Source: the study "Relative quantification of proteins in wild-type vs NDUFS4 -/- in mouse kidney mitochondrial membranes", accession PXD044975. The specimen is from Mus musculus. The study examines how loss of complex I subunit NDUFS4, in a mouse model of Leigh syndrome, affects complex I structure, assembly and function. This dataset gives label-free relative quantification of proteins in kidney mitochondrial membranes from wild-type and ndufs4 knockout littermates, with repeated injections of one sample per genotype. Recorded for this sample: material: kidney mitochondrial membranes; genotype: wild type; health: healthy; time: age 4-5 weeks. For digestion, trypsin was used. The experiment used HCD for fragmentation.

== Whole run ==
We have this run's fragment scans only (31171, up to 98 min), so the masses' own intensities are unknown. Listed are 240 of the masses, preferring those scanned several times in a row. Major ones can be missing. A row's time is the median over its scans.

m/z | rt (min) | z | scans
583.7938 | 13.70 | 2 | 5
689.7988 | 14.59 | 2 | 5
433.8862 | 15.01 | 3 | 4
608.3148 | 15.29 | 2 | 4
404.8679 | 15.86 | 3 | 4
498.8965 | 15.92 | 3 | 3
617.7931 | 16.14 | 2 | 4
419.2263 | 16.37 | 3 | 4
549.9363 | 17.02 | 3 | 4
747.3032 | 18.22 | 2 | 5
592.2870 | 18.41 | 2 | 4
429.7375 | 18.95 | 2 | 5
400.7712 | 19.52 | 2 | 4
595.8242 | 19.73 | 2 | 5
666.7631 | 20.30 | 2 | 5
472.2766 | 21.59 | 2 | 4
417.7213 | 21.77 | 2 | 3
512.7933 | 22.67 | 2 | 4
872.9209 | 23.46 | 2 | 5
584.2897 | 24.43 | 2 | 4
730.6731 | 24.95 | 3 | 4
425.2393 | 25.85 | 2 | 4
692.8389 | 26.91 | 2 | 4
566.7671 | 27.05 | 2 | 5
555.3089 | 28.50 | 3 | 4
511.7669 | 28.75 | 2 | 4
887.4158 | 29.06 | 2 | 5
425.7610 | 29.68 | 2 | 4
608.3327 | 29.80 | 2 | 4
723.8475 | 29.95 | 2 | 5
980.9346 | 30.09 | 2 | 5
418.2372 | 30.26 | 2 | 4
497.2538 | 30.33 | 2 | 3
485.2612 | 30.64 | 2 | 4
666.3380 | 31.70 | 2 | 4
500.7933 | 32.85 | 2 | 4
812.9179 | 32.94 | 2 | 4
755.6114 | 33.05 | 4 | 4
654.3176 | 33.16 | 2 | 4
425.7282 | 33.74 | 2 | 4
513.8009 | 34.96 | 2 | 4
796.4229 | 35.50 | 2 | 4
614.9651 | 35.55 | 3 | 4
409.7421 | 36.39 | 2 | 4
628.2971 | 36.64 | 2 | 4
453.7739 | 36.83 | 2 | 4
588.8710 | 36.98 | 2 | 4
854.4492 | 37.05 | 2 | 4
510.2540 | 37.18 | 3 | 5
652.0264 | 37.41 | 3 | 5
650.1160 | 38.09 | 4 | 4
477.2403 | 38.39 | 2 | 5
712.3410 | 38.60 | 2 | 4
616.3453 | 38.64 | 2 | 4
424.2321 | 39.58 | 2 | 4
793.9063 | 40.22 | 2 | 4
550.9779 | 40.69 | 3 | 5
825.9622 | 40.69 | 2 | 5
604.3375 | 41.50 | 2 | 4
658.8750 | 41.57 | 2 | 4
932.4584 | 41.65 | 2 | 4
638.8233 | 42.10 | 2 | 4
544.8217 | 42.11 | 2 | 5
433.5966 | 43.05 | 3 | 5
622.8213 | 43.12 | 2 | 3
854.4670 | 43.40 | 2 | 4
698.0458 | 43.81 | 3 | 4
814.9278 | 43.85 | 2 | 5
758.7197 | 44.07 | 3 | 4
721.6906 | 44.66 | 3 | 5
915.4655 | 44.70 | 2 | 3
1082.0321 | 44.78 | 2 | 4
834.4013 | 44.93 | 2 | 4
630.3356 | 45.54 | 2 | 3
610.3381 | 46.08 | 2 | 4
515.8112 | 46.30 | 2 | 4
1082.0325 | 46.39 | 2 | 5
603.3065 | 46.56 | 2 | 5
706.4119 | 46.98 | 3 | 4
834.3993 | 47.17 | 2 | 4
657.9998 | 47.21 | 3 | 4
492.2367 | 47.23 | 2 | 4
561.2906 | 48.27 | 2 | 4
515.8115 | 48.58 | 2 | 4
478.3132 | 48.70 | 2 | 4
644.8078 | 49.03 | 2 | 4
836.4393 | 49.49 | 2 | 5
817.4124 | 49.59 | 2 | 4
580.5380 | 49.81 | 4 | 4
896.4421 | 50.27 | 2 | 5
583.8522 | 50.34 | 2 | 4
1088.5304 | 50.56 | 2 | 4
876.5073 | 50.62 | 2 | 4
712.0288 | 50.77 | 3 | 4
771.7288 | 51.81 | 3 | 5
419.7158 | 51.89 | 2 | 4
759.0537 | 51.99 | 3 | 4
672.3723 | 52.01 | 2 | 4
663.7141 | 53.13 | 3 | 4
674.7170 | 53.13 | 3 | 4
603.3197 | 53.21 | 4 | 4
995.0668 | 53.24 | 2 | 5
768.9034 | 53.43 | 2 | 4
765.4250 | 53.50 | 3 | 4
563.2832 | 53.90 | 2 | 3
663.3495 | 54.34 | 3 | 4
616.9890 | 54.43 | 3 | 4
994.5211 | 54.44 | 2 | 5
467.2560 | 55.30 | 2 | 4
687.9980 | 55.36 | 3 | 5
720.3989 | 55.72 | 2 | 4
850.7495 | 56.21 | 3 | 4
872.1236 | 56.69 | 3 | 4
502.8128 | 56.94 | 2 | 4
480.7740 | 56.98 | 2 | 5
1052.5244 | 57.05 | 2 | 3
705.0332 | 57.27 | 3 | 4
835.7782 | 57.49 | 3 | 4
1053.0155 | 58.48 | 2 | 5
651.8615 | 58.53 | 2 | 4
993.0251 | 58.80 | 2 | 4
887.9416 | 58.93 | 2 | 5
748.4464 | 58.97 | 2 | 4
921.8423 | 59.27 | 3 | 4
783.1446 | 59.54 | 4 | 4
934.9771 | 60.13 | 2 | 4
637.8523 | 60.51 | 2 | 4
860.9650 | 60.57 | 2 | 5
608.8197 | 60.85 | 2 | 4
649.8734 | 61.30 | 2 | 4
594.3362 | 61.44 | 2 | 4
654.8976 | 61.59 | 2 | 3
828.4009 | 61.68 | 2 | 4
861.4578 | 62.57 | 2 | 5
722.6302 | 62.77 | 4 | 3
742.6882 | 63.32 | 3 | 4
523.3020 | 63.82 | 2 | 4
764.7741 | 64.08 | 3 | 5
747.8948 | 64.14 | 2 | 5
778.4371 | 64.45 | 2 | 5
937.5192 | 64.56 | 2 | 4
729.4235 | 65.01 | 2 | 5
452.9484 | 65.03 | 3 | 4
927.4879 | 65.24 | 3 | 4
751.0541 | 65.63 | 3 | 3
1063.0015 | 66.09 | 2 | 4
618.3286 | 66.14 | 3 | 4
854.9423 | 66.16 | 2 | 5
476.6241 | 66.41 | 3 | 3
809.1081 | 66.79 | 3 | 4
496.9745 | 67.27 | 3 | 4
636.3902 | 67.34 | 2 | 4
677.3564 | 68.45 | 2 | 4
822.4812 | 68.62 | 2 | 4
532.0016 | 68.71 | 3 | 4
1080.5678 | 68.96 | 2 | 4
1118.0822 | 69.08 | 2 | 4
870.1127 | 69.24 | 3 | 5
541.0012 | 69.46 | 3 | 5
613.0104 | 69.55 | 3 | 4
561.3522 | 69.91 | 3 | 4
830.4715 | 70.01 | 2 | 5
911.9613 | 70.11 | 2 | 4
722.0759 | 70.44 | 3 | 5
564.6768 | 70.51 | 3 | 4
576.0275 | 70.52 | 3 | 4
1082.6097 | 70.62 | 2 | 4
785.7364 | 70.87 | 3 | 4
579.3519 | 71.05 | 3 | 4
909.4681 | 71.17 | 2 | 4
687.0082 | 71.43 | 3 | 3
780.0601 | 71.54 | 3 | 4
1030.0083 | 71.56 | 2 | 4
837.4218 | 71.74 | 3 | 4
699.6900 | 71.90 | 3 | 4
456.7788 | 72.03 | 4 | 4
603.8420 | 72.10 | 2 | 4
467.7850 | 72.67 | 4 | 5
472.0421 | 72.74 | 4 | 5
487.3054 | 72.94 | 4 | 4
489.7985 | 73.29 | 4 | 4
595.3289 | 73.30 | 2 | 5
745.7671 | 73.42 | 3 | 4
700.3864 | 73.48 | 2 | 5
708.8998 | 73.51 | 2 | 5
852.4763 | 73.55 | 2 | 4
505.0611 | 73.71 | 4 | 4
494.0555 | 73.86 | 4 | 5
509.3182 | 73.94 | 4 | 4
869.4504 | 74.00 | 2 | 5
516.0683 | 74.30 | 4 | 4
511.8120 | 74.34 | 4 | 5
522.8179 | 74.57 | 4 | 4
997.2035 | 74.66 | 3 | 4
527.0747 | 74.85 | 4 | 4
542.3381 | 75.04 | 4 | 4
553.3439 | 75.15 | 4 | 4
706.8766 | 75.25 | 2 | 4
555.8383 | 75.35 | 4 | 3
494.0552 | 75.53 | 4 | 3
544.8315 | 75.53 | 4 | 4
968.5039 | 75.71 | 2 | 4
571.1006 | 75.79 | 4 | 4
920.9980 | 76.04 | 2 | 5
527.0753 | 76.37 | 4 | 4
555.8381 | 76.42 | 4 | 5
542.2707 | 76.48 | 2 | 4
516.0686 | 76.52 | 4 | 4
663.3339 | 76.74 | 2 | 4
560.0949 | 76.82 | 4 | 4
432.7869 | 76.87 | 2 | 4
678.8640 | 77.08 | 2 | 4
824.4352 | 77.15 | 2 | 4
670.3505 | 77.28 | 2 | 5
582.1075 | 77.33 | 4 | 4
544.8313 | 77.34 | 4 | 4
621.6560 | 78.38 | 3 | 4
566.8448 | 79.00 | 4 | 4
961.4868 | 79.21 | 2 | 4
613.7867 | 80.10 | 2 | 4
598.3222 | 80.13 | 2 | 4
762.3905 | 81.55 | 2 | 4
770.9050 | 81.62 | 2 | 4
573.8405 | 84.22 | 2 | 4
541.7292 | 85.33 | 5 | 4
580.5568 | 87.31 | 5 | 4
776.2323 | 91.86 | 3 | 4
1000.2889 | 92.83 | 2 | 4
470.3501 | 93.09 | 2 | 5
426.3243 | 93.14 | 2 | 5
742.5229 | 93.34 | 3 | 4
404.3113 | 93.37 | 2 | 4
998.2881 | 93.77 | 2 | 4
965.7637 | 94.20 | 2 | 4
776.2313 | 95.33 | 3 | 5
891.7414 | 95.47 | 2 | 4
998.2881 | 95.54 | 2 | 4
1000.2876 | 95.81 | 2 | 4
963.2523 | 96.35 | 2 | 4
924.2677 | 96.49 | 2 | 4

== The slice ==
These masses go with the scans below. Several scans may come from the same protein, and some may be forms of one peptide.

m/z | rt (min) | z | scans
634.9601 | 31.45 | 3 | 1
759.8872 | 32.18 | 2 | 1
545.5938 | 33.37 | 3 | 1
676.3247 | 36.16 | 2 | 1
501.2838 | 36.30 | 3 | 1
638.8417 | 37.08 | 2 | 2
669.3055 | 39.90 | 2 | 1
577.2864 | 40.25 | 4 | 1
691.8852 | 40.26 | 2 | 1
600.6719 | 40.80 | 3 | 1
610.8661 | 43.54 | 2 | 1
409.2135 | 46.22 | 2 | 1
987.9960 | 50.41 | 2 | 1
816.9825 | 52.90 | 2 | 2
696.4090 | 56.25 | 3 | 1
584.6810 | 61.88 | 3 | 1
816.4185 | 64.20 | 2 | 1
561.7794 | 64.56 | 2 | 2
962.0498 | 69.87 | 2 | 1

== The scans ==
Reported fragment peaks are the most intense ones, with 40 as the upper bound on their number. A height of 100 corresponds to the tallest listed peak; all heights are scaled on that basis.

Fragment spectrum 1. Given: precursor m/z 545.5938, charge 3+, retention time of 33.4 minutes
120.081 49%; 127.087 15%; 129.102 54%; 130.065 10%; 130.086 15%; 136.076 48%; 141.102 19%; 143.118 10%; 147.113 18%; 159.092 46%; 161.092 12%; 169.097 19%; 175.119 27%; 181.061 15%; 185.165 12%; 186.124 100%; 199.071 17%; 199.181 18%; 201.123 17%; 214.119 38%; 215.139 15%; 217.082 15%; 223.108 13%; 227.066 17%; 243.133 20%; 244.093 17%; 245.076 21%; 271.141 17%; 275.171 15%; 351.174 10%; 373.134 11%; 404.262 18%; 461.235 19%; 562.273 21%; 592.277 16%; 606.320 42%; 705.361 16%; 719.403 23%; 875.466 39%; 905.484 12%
Identified fragments: y1 = 175.119 | y3 = 404.262 | y5 = 606.320 | y6 = 719.403 | y7 = 905.484 | b2 = 245.076 | b2-H2O = 227.066 | a2 = 217.082 | int(NEE) = 373.134 | W immonium = 159.092
First choice: EDINEEWISDKTR, probability 0.99

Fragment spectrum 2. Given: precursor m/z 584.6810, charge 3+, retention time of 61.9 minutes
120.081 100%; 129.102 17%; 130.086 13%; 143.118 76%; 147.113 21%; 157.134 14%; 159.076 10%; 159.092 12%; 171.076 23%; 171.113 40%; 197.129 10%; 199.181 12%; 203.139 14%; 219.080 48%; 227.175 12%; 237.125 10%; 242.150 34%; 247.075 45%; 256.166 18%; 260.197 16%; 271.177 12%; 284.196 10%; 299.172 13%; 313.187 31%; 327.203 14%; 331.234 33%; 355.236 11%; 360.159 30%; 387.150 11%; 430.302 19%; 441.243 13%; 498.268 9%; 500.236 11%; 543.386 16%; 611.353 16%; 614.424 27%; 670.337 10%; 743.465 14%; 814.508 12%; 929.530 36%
Identified fragments: y1 = 147.113 | y2 = 260.197 | y3 = 331.234 | y4 = 430.302 | y5 = 543.386 | y6 = 614.424 | y7 = 743.465 | y8 = 814.508 | y9 = 929.530 | b2 = 171.113 | b3 = 242.150 | b4 = 313.187 | b8 = 611.353 | y1-H2O = 129.102 | y1-NH3 = 130.086 | a2 = 143.118 | int(AAI) = 256.166 | int(ALV) = 284.196 | int(IAGG) = 299.172 | int(AAIA) = 327.203 | int(VAAI) = 355.236 | int(DAEA) = 387.150
First choice: AVAAIAGGLVDAEALVALK, probability 0.99

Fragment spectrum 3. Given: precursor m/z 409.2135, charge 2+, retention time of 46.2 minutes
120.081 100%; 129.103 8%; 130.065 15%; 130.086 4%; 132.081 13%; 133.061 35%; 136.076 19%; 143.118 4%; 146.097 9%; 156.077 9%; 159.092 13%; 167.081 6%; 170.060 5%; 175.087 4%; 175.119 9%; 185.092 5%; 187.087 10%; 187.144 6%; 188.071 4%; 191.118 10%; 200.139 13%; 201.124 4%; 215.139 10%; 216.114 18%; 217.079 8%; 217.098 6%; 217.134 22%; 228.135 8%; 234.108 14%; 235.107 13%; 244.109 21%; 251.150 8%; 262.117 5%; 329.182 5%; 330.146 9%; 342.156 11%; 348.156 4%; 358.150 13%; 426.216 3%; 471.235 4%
Identified fragments: y1 = 133.061 | y2 = 234.108 | b2 = 244.109 | b3 = 358.150 | b4 = 471.235 | y2-NH3 = 217.079 | y3-H2O = 329.182 | a2 = 216.114 | W immonium = 159.092
First choice: GWNILTN, probability 0.95

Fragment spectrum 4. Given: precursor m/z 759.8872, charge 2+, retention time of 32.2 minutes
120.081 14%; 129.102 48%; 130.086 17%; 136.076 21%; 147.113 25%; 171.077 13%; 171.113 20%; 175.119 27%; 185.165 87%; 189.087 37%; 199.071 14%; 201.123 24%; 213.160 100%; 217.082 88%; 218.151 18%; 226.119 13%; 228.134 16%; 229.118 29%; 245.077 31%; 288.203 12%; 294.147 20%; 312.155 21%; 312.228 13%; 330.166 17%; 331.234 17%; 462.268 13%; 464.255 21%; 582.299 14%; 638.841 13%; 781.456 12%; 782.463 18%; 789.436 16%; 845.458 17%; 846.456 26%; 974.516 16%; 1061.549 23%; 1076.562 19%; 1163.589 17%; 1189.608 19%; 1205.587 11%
Identified fragments: y1 = 147.113 | y2 = 218.151 | y3 = 331.234 | y9 = 974.516 | y10 = 1061.549 | y12 = 1189.608 | b2 = 217.082 | b3 = 330.166 | y1-H2O = 129.102 | y1-NH3 = 130.086 | y2-NH3 = 201.123 | b2-H2O = 199.071 | b3-H2O = 312.155 | a2 = 189.087
First choice: SELGASSENVDVIAK, probability 0.99

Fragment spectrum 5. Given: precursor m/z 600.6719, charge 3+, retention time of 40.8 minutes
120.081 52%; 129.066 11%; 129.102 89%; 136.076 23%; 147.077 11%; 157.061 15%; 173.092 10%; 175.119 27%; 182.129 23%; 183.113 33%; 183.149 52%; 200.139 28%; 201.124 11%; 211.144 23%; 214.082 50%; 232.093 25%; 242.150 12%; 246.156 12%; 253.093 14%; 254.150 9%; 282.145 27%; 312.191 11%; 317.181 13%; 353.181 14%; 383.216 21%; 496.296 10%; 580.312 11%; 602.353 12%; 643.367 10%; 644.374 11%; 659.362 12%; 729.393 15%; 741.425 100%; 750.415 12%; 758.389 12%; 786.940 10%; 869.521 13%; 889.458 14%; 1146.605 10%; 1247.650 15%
Identified fragments: y1 = 175.119 | y6 = 644.374 | y7 = 741.425 | y8 = 869.521 | y12++ = 659.362 | y15++ = 786.940 | b3-NH3 = 282.145 | b4-NH3 = 353.181 | b6-H2O = 580.312 | b8-H2O = 750.415 | a2 = 200.139 | int(VAA) = 242.150 | int(PGV) = 254.150 | Y immonium = 136.076
First choice: QVAALDLGYKPGVEAIR, probability 0.90

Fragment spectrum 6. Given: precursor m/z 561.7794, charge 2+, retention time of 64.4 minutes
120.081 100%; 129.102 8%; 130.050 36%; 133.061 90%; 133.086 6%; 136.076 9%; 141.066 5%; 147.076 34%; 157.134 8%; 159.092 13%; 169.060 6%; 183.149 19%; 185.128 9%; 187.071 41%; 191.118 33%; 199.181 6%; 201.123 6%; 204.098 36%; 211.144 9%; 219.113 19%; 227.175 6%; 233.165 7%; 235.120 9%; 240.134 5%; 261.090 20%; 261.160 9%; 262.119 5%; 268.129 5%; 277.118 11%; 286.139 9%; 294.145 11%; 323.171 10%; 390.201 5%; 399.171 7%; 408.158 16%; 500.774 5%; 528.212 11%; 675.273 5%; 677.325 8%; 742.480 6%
Identified fragments: y1 = 133.061 | y2 = 204.098 | b2 = 187.071 | b3 = 286.139 | b2-H2O = 169.060 | b3-H2O = 268.129 | b4-H2O = 399.171 | b5-H2O = 528.212 | b6-H2O = 675.273 | int(LA-CO) = 157.134 | int(LA) = 185.128 | int(LL-CO) = 199.181 | int(LL) = 227.175 | int(FL-CO) = 233.165 | int(ME) = 261.090 | int(FL) = 261.160 | int(EF) = 277.118 | int(EFL) = 390.201 | int(MEF) = 408.158 | F immonium = 120.081
First choice: EGVMEFLLAN, probability 0.65

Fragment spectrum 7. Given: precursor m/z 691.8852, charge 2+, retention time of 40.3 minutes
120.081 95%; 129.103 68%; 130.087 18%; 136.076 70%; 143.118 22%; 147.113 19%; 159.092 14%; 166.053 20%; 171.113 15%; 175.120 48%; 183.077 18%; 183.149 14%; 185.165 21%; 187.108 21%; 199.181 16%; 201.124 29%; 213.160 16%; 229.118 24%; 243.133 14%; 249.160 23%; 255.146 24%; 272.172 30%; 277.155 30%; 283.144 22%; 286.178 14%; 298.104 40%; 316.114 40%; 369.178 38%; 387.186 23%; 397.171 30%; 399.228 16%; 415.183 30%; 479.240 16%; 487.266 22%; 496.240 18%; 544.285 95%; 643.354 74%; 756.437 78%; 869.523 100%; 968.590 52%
Identified fragments: y1 = 175.120 | y2 = 272.172 | y4 = 487.266 | y5 = 544.285 | y6 = 643.354 | y7 = 756.437 | y8 = 869.523 | y9 = 968.590 | b3 = 316.114 | b4 = 415.183 | y2-NH3 = 255.146 | b2-H2O = 183.077 | b3-H2O = 298.104 | b4-H2O = 397.171 | b5-H2O = 496.240 | a4 = 387.186 | int(VL-CO) = 185.165 | int(VL) = 213.160
First choice: EADVVLLVGTNPR, probability 0.99

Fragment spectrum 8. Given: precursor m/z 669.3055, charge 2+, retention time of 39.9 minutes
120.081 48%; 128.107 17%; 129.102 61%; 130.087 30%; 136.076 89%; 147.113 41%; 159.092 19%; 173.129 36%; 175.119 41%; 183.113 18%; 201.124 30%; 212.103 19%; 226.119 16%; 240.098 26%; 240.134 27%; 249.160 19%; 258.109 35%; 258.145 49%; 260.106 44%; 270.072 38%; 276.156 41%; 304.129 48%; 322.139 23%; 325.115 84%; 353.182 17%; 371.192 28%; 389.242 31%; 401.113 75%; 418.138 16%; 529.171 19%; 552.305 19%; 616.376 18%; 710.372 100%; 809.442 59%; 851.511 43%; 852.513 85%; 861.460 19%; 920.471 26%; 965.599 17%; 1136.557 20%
Identified fragments: y1 = 147.113 | y2 = 276.156 | y3 = 389.242 | y4 = 552.305 | y6 = 710.372 | y7 = 809.442 | b3 = 270.072 | b4 = 401.113 | b5 = 529.171 | y1-H2O = 129.102 | y1-NH3 = 130.087 | y2-H2O = 258.145 | y8-NH3 = 920.471 | int(MQ) = 260.106 | int(GTY-H2O) = 304.129 | int(GTY) = 322.139 | Y immonium = 136.076
First choice: GN[-17.0265]DMQVGTYIEK, probability 0.70

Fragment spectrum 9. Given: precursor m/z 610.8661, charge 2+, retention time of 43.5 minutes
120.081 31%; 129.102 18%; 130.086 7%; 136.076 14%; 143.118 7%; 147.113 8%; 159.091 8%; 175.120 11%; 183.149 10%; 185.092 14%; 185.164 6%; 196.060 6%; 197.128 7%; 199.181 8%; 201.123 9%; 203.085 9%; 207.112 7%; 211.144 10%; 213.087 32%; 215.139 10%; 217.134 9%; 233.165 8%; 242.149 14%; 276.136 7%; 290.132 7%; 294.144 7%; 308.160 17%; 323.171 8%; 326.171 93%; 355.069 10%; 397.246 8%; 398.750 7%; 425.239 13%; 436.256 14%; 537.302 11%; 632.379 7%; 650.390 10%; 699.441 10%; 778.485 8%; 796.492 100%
Identified fragments: y1 = 147.113 | y6 = 699.441 | y7 = 796.492 | y7++ = 398.750 | b2 = 213.087 | b3 = 326.171 | b4 = 425.239 | y1-H2O = 129.102 | y1-NH3 = 130.086 | y7-H2O = 778.485 | b3-H2O = 308.160 | a2 = 185.092 | a4 = 397.246 | int(PL-CO) = 183.149 | int(VP) = 197.128 | int(PL) = 211.144 | int(LT) = 215.139 | int(QL) = 242.149 | int(PPQ) = 323.171 | int(PPQL) = 436.256 | int(PPQLT) = 537.302 | int(PLVPPQ) = 632.379 | int(PPQLTI) = 650.390
First choice: DPLVPPQLTIK, probability 0.99

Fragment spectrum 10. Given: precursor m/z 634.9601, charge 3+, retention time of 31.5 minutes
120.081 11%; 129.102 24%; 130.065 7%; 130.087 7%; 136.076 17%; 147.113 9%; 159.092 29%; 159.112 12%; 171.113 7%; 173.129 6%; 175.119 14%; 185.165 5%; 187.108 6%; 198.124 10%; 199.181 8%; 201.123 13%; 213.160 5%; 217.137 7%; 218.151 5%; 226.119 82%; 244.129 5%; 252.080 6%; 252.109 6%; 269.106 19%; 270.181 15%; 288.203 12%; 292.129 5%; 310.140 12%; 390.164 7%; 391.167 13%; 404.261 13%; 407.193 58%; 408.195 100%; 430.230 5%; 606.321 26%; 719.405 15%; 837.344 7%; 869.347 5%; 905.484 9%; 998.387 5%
Relative to scan 1, this peptide measures about 268.10 Da heavier. Shared peaks include that scan's y1, y3, y5, y6 and y7.
Identified fragments: y1 = 175.119 | y3 = 404.261 | y5 = 606.321 | y6 = 719.405 | y7 = 905.484 | b2 = 269.106 | b7 = 869.347 | b8 = 998.387 | W immonium = 159.092
First choice: MHEDINEEWISDKTR, probability 0.99

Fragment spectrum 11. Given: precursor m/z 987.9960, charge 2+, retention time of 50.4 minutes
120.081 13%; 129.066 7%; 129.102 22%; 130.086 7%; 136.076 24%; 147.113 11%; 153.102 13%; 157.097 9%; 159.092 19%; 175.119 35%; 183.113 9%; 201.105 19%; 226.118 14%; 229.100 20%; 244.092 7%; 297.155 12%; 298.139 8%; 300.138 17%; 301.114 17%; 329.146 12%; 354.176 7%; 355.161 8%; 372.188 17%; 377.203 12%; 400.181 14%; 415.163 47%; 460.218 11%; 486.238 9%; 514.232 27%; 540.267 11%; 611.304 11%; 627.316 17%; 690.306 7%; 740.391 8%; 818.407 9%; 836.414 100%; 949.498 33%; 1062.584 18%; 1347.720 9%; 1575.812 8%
Identified fragments: y1 = 147.113 | y3 = 377.203 | y4 = 540.267 | y5 = 611.304 | y8 = 836.414 | y9 = 949.498 | y10 = 1062.584 | y13 = 1347.720 | y15 = 1575.812 | b4 = 329.146 | b5 = 400.181 | y1-H2O = 129.102 | y1-NH3 = 130.086 | y8-H2O = 818.407 | a5 = 372.188 | int(GA) = 129.066 | int(VG) = 157.097 | int(PM-CO) = 201.105 | int(GAP) = 226.118 | int(PM) = 229.100 | int(PGAA) = 297.155 | int(APM) = 300.138 | int(PMAD) = 415.163 | int(PGAAY) = 460.218 | int(PMADV) = 514.232 | int(PMADVI) = 627.316 | Y immonium = 136.076
First choice: GDVGAPMADVILPGAAYTEK, probability 0.99

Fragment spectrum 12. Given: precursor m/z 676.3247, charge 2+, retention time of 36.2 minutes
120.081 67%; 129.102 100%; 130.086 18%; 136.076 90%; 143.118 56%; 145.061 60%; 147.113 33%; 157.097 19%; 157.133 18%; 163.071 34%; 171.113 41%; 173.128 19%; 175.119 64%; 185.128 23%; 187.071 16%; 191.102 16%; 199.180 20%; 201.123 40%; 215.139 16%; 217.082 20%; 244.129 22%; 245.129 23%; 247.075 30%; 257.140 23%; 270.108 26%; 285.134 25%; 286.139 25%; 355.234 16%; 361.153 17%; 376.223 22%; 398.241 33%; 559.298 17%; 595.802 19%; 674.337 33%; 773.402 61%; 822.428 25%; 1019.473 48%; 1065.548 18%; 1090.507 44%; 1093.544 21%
Identified fragments: y2 = 163.071 | b6 = 674.337 | b7 = 773.402 | b9 = 1019.473 | b10 = 1090.507 | y2-H2O = 145.061 | y3-H2O = 244.129 | int(DAV) = 286.139
First choice: KTESIDVMDAVGS, probability 0.99

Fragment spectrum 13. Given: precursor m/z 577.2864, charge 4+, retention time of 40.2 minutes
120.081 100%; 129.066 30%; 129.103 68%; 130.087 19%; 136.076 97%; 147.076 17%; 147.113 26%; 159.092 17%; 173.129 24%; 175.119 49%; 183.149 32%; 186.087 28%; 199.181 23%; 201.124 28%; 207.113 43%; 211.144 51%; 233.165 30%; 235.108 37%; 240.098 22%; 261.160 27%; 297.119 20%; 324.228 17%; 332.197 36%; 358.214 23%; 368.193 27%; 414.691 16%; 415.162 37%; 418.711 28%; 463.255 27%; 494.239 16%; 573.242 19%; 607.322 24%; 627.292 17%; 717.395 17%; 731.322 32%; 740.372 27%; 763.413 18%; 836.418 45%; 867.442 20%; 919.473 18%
Compared with scan 11, this peptide measures about 331.14 Da heavier. Recurring here: that scan's y1 and y8. Shifted by that mass: that scan's b5 to 731.322 (b8 here).
Identified fragments: y1 = 147.113 | y8 = 836.418 | y8++ = 418.711 | b8 = 731.322 | b9++ = 414.691 | b12++ = 573.242 | y1-H2O = 129.103 | y1-NH3 = 130.087 | int(ILP) = 324.228 | int(PMAD) = 415.162 | Y immonium = 136.076
First choice: GHHGDVGAPMADVILPGAAYTEK, probability 0.60

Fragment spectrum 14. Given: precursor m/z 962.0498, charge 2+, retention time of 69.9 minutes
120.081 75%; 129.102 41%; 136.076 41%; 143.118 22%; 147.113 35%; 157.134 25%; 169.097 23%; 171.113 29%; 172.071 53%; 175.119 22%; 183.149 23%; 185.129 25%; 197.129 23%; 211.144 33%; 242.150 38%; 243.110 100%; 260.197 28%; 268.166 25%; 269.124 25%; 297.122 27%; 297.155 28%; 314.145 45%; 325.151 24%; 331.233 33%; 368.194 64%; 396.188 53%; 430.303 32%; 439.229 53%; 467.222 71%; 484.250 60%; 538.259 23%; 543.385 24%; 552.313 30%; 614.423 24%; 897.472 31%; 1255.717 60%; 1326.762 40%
Against scan 2, this peptide measures about 171.06 Da heavier. The peaks in common include scan 2's y1, y2, y3, y4, y5 and y6. Moved by the same mass: scan 2's b4 to 484.250 (b6 here).
Identified fragments: y1 = 147.113 | y2 = 260.197 | y3 = 331.233 | y4 = 430.303 | y5 = 543.385 | y6 = 614.423 | y13 = 1255.717 | y14 = 1326.762 | b2 = 172.071 | b3 = 243.110 | b6 = 484.250 | y1-H2O = 129.102 | b4-NH3 = 325.151 | b5-NH3 = 396.188 | b6-NH3 = 467.222 | int(AV-CO) = 143.118 | int(AI-CO) = 157.134 | int(AV) = 171.113 | int(AI) = 185.129 | int(AVA) = 242.150
First choice: GNAVAAIAGGLVDAEALVALK, probability 0.98

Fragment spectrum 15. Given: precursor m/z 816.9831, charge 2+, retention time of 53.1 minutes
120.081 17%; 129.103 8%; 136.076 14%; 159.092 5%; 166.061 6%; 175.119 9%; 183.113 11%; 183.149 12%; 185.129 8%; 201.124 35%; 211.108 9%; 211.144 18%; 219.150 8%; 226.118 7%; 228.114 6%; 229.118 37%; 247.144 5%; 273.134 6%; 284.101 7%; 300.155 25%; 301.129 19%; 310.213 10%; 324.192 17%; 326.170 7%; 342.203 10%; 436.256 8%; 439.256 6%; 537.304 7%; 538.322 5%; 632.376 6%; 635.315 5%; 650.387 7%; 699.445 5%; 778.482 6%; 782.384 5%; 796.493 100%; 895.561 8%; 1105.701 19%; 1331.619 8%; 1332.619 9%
Identified fragments: y6 = 699.445 | y7 = 796.493 | y8 = 895.561 | y10 = 1105.701 | b2 = 229.118 | b3 = 342.203 | y1-H2O = 129.103 | y7-H2O = 778.482 | b2-H2O = 211.108 | b3-H2O = 324.192 | a2 = 201.124 | int(PL-CO) = 183.149 | int(LA) = 185.129 | int(PL) = 211.144 | int(PQ) = 226.118 | int(LAD) = 300.155 | int(PLV) = 310.213 | int(DPL) = 326.170 | int(PPQL) = 436.256 | int(PPQLT) = 537.304 | int(PLVPPQ) = 632.376 | int(PPQLTI) = 650.387
First choice: EVLADPLVPPQLTIK, probability 0.90

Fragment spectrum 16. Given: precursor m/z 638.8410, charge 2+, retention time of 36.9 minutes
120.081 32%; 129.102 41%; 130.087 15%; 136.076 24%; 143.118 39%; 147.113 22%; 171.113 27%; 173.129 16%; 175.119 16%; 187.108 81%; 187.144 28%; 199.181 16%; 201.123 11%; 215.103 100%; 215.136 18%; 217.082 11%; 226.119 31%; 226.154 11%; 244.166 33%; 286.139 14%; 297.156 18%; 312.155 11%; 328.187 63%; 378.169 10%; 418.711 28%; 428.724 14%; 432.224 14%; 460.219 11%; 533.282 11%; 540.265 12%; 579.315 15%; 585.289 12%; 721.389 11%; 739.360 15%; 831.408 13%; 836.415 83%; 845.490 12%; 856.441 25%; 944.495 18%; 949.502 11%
Against scan 11, the neutral mass is about 698.31 Da lighter. Shared peaks include that scan's y1, y4, y8 and y9.
Identified fragments: y1 = 147.113 | y4 = 540.265 | y7 = 739.360 | y8 = 836.415 | y8++ = 418.711 | y9 = 949.502 | b2 = 215.103 | b3 = 328.187 | y1-H2O = 129.102 | y1-NH3 = 130.087 | a2 = 187.108 | int(PGA) = 226.119 | int(PGAA) = 297.156 | int(PGAAY) = 460.219 | Y immonium = 136.076
First choice: DVILPGAAYTEK, probability 0.99

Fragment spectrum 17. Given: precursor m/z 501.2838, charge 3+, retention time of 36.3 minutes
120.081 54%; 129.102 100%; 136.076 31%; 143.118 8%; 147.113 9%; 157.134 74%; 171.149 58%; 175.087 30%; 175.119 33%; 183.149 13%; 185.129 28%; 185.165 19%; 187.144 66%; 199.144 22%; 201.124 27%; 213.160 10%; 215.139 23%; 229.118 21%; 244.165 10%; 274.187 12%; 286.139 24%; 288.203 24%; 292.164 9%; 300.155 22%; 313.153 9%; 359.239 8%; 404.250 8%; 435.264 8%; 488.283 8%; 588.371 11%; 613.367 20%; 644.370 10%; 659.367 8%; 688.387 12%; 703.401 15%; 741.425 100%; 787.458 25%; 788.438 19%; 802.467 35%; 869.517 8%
Compared with scan 5, this peptide measures about 298.16 Da lighter. The peaks in common include scan 5's y1, y6, y7, y8 and y12++.
Identified fragments: y1 = 175.119 | y2 = 288.203 | y3 = 359.239 | y4 = 488.283 | y6 = 644.370 | y7 = 741.425 | y8 = 869.517 | y8++ = 435.264 | y12++ = 659.367 | b2 = 185.129 | b3 = 300.155 | a2 = 157.134 | int(DLG) = 286.139 | Y immonium = 136.076
First choice: ALDLGYKPGVEAIR, probability 0.99

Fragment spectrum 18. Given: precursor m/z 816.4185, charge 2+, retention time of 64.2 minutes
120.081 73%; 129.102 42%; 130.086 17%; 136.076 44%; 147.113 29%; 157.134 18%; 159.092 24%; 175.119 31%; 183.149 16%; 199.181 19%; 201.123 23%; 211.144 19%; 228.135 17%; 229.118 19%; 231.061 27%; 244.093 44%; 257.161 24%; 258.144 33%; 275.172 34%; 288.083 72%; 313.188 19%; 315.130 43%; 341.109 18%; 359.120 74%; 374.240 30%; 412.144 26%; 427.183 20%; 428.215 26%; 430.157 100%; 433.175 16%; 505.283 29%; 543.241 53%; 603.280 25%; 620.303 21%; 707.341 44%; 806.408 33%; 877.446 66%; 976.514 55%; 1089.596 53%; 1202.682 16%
Identified fragments: y1 = 147.113 | y2 = 275.172 | y3 = 374.240 | y4 = 505.283 | y5 = 620.303 | y6 = 707.341 | y7 = 806.408 | y8 = 877.446 | y9 = 976.514 | y10 = 1089.596 | y11 = 1202.682 | b2 = 231.061 | b3 = 288.083 | b4 = 359.120 | b5 = 430.157 | b6 = 543.241 | y1-H2O = 129.102 | y1-NH3 = 130.086 | y2-H2O = 257.161 | y2-NH3 = 258.144 | y5-NH3 = 603.280 | b4-H2O = 341.109 | b5-H2O = 412.144 | int(VQ) = 228.135 | int(DGA) = 244.093 | int(GAAI) = 313.188 | int(DGAA) = 315.130 | int(VSN[+0.9840]M) = 433.175
First choice: DDGAAILVAVSN[+0.9840]MVQK, probability 0.99

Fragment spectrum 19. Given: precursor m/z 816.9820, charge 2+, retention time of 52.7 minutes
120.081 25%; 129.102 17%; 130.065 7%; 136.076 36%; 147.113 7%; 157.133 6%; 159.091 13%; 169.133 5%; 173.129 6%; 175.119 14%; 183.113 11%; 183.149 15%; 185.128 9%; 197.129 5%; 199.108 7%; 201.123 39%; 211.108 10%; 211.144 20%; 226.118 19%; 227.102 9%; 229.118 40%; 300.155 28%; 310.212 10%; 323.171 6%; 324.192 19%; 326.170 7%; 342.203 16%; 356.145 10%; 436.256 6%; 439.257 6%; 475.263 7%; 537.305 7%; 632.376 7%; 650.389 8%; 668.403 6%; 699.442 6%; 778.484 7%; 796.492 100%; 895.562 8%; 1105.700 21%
Same precursor as scan 15 and at about the same time. Recurring here: scan 15's b2, b3, y6, y7, y8 and y10.
Identified fragments: y1 = 147.113 | y6 = 699.442 | y7 = 796.492 | y8 = 895.562 | y10 = 1105.700 | b2 = 229.118 | b3 = 342.203 | y1-H2O = 129.102 | y7-H2O = 778.484 | b2-H2O = 211.108 | b3-H2O = 324.192 | a2 = 201.123 | int(LA-CO) = 157.133 | int(VP-CO) = 169.133 | int(PL-CO) = 183.149 | int(LA) = 185.128 | int(VP) = 197.129 | int(PL) = 211.144 | int(PQ) = 226.118 | int(LAD) = 300.155 | int(PLV) = 310.212 | int(PPQ) = 323.171 | int(DPL) = 326.170 | int(PPQL) = 436.256 | int(PPQLT) = 537.305 | int(PLVPPQ) = 632.376 | int(PPQLTI) = 650.389
First choice: EVLADPLVPPQLTIK, probability 0.99

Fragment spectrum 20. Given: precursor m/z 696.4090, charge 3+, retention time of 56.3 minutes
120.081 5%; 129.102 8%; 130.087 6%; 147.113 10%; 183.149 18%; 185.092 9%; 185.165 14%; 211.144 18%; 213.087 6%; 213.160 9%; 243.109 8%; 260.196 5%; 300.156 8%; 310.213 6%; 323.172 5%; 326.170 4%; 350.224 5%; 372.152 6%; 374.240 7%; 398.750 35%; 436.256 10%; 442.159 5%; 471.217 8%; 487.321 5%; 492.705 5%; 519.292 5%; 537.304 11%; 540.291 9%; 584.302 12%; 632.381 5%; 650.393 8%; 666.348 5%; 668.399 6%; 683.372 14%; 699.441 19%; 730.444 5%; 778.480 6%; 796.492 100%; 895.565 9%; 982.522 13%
Against scan 15, this peptide measures about 454.25 Da heavier. Recurring here: that scan's y6, y7 and y8. Shifted by that mass: scan 15's b2 to 683.372 (b6 here).
Identified fragments: y1 = 147.113 | y2 = 260.196 | y6 = 699.441 | y6++ = 350.224 | y7 = 796.492 | y7++ = 398.750 | y8 = 895.565 | b2 = 213.160 | b5 = 584.302 | b6 = 683.372 | b9 = 982.522 | y1-H2O = 129.102 | y1-NH3 = 130.087 | y7-H2O = 778.480 | b6-NH3 = 666.348 | a2 = 185.165 | int(PL-CO) = 183.149 | int(DP-CO) = 185.092 | int(PL) = 211.144 | int(DP) = 213.087 | int(NQ) = 243.109 | int(LAD) = 300.156 | int(PLV) = 310.213 | int(PPQ) = 323.172 | int(DPL) = 326.170 | int(NQE) = 372.152 | int(PPQL) = 436.256 | int(VNQE) = 471.217 | int(PPQLT) = 537.304 | int(PLVPPQ) = 632.381
First choice: LVNQEVLADPLVPPQLTIK, probability 0.99

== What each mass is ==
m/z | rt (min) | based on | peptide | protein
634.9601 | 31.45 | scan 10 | MHEDINEEWISDKTR | Ndufs1
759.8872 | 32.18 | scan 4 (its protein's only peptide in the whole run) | SELGASSENVDVIAK | Ears2 (rests on one peptide)
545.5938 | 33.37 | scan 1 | EDINEEWISDKTR | Ndufs1
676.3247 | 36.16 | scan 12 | KTESIDVMDAVGS | Ndufs1
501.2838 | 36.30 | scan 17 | ALDLGYKPGVEAIR | Ndufs1
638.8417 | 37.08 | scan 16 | DVILPGAAYTEK | Ndufs1
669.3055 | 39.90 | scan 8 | GN[-17.0265]DMQVGTYIEK (uncertain) | Ndufs1, if the peptide is right
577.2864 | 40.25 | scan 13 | GHHGDVGAPMADVILPGAAYTEK (uncertain) | Ndufs1, if the peptide is right
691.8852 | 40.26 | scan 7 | EADVVLLVGTNPR | Ndufs1
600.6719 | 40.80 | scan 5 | QVAALDLGYKPGVEAIR | Ndufs1
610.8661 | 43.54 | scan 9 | DPLVPPQLTIK | Ndufs1
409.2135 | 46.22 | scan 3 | GWNILTN | Ndufs1
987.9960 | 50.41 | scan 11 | GDVGAPMADVILPGAAYTEK | Ndufs1
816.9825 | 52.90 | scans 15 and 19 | EVLADPLVPPQLTIK | Ndufs1
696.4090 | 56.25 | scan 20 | LVNQEVLADPLVPPQLTIK | Ndufs1
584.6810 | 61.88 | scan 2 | AVAAIAGGLVDAEALVALK | Ndufs1
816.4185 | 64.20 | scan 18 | DDGAAILVAVSN[+0.9840]MVQK | Ndufs1
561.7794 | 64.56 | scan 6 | EGVMEFLLAN (uncertain) | Ndufs1, if the peptide is right
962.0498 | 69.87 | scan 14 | GNAVAAIAGGLVDAEALVALK | Ndufs1

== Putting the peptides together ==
- Scans 1, 2, 3, 5, 7, 9, 10, 11, 12, 14, 15, 16, 17, 18, 19 and 20: 15 peptides of NADH-ubiquinone oxidoreductase 75 kDa subunit, mitochondrial (Ndufs1, Q91VD9). These scans cover residues 99-105, 247-259, 277-291, 335-355, 396-408, 484-499, 522-538, 573-592 and 674-692 of its 727 residues. Scans 6, 8 and 13 may belong here too.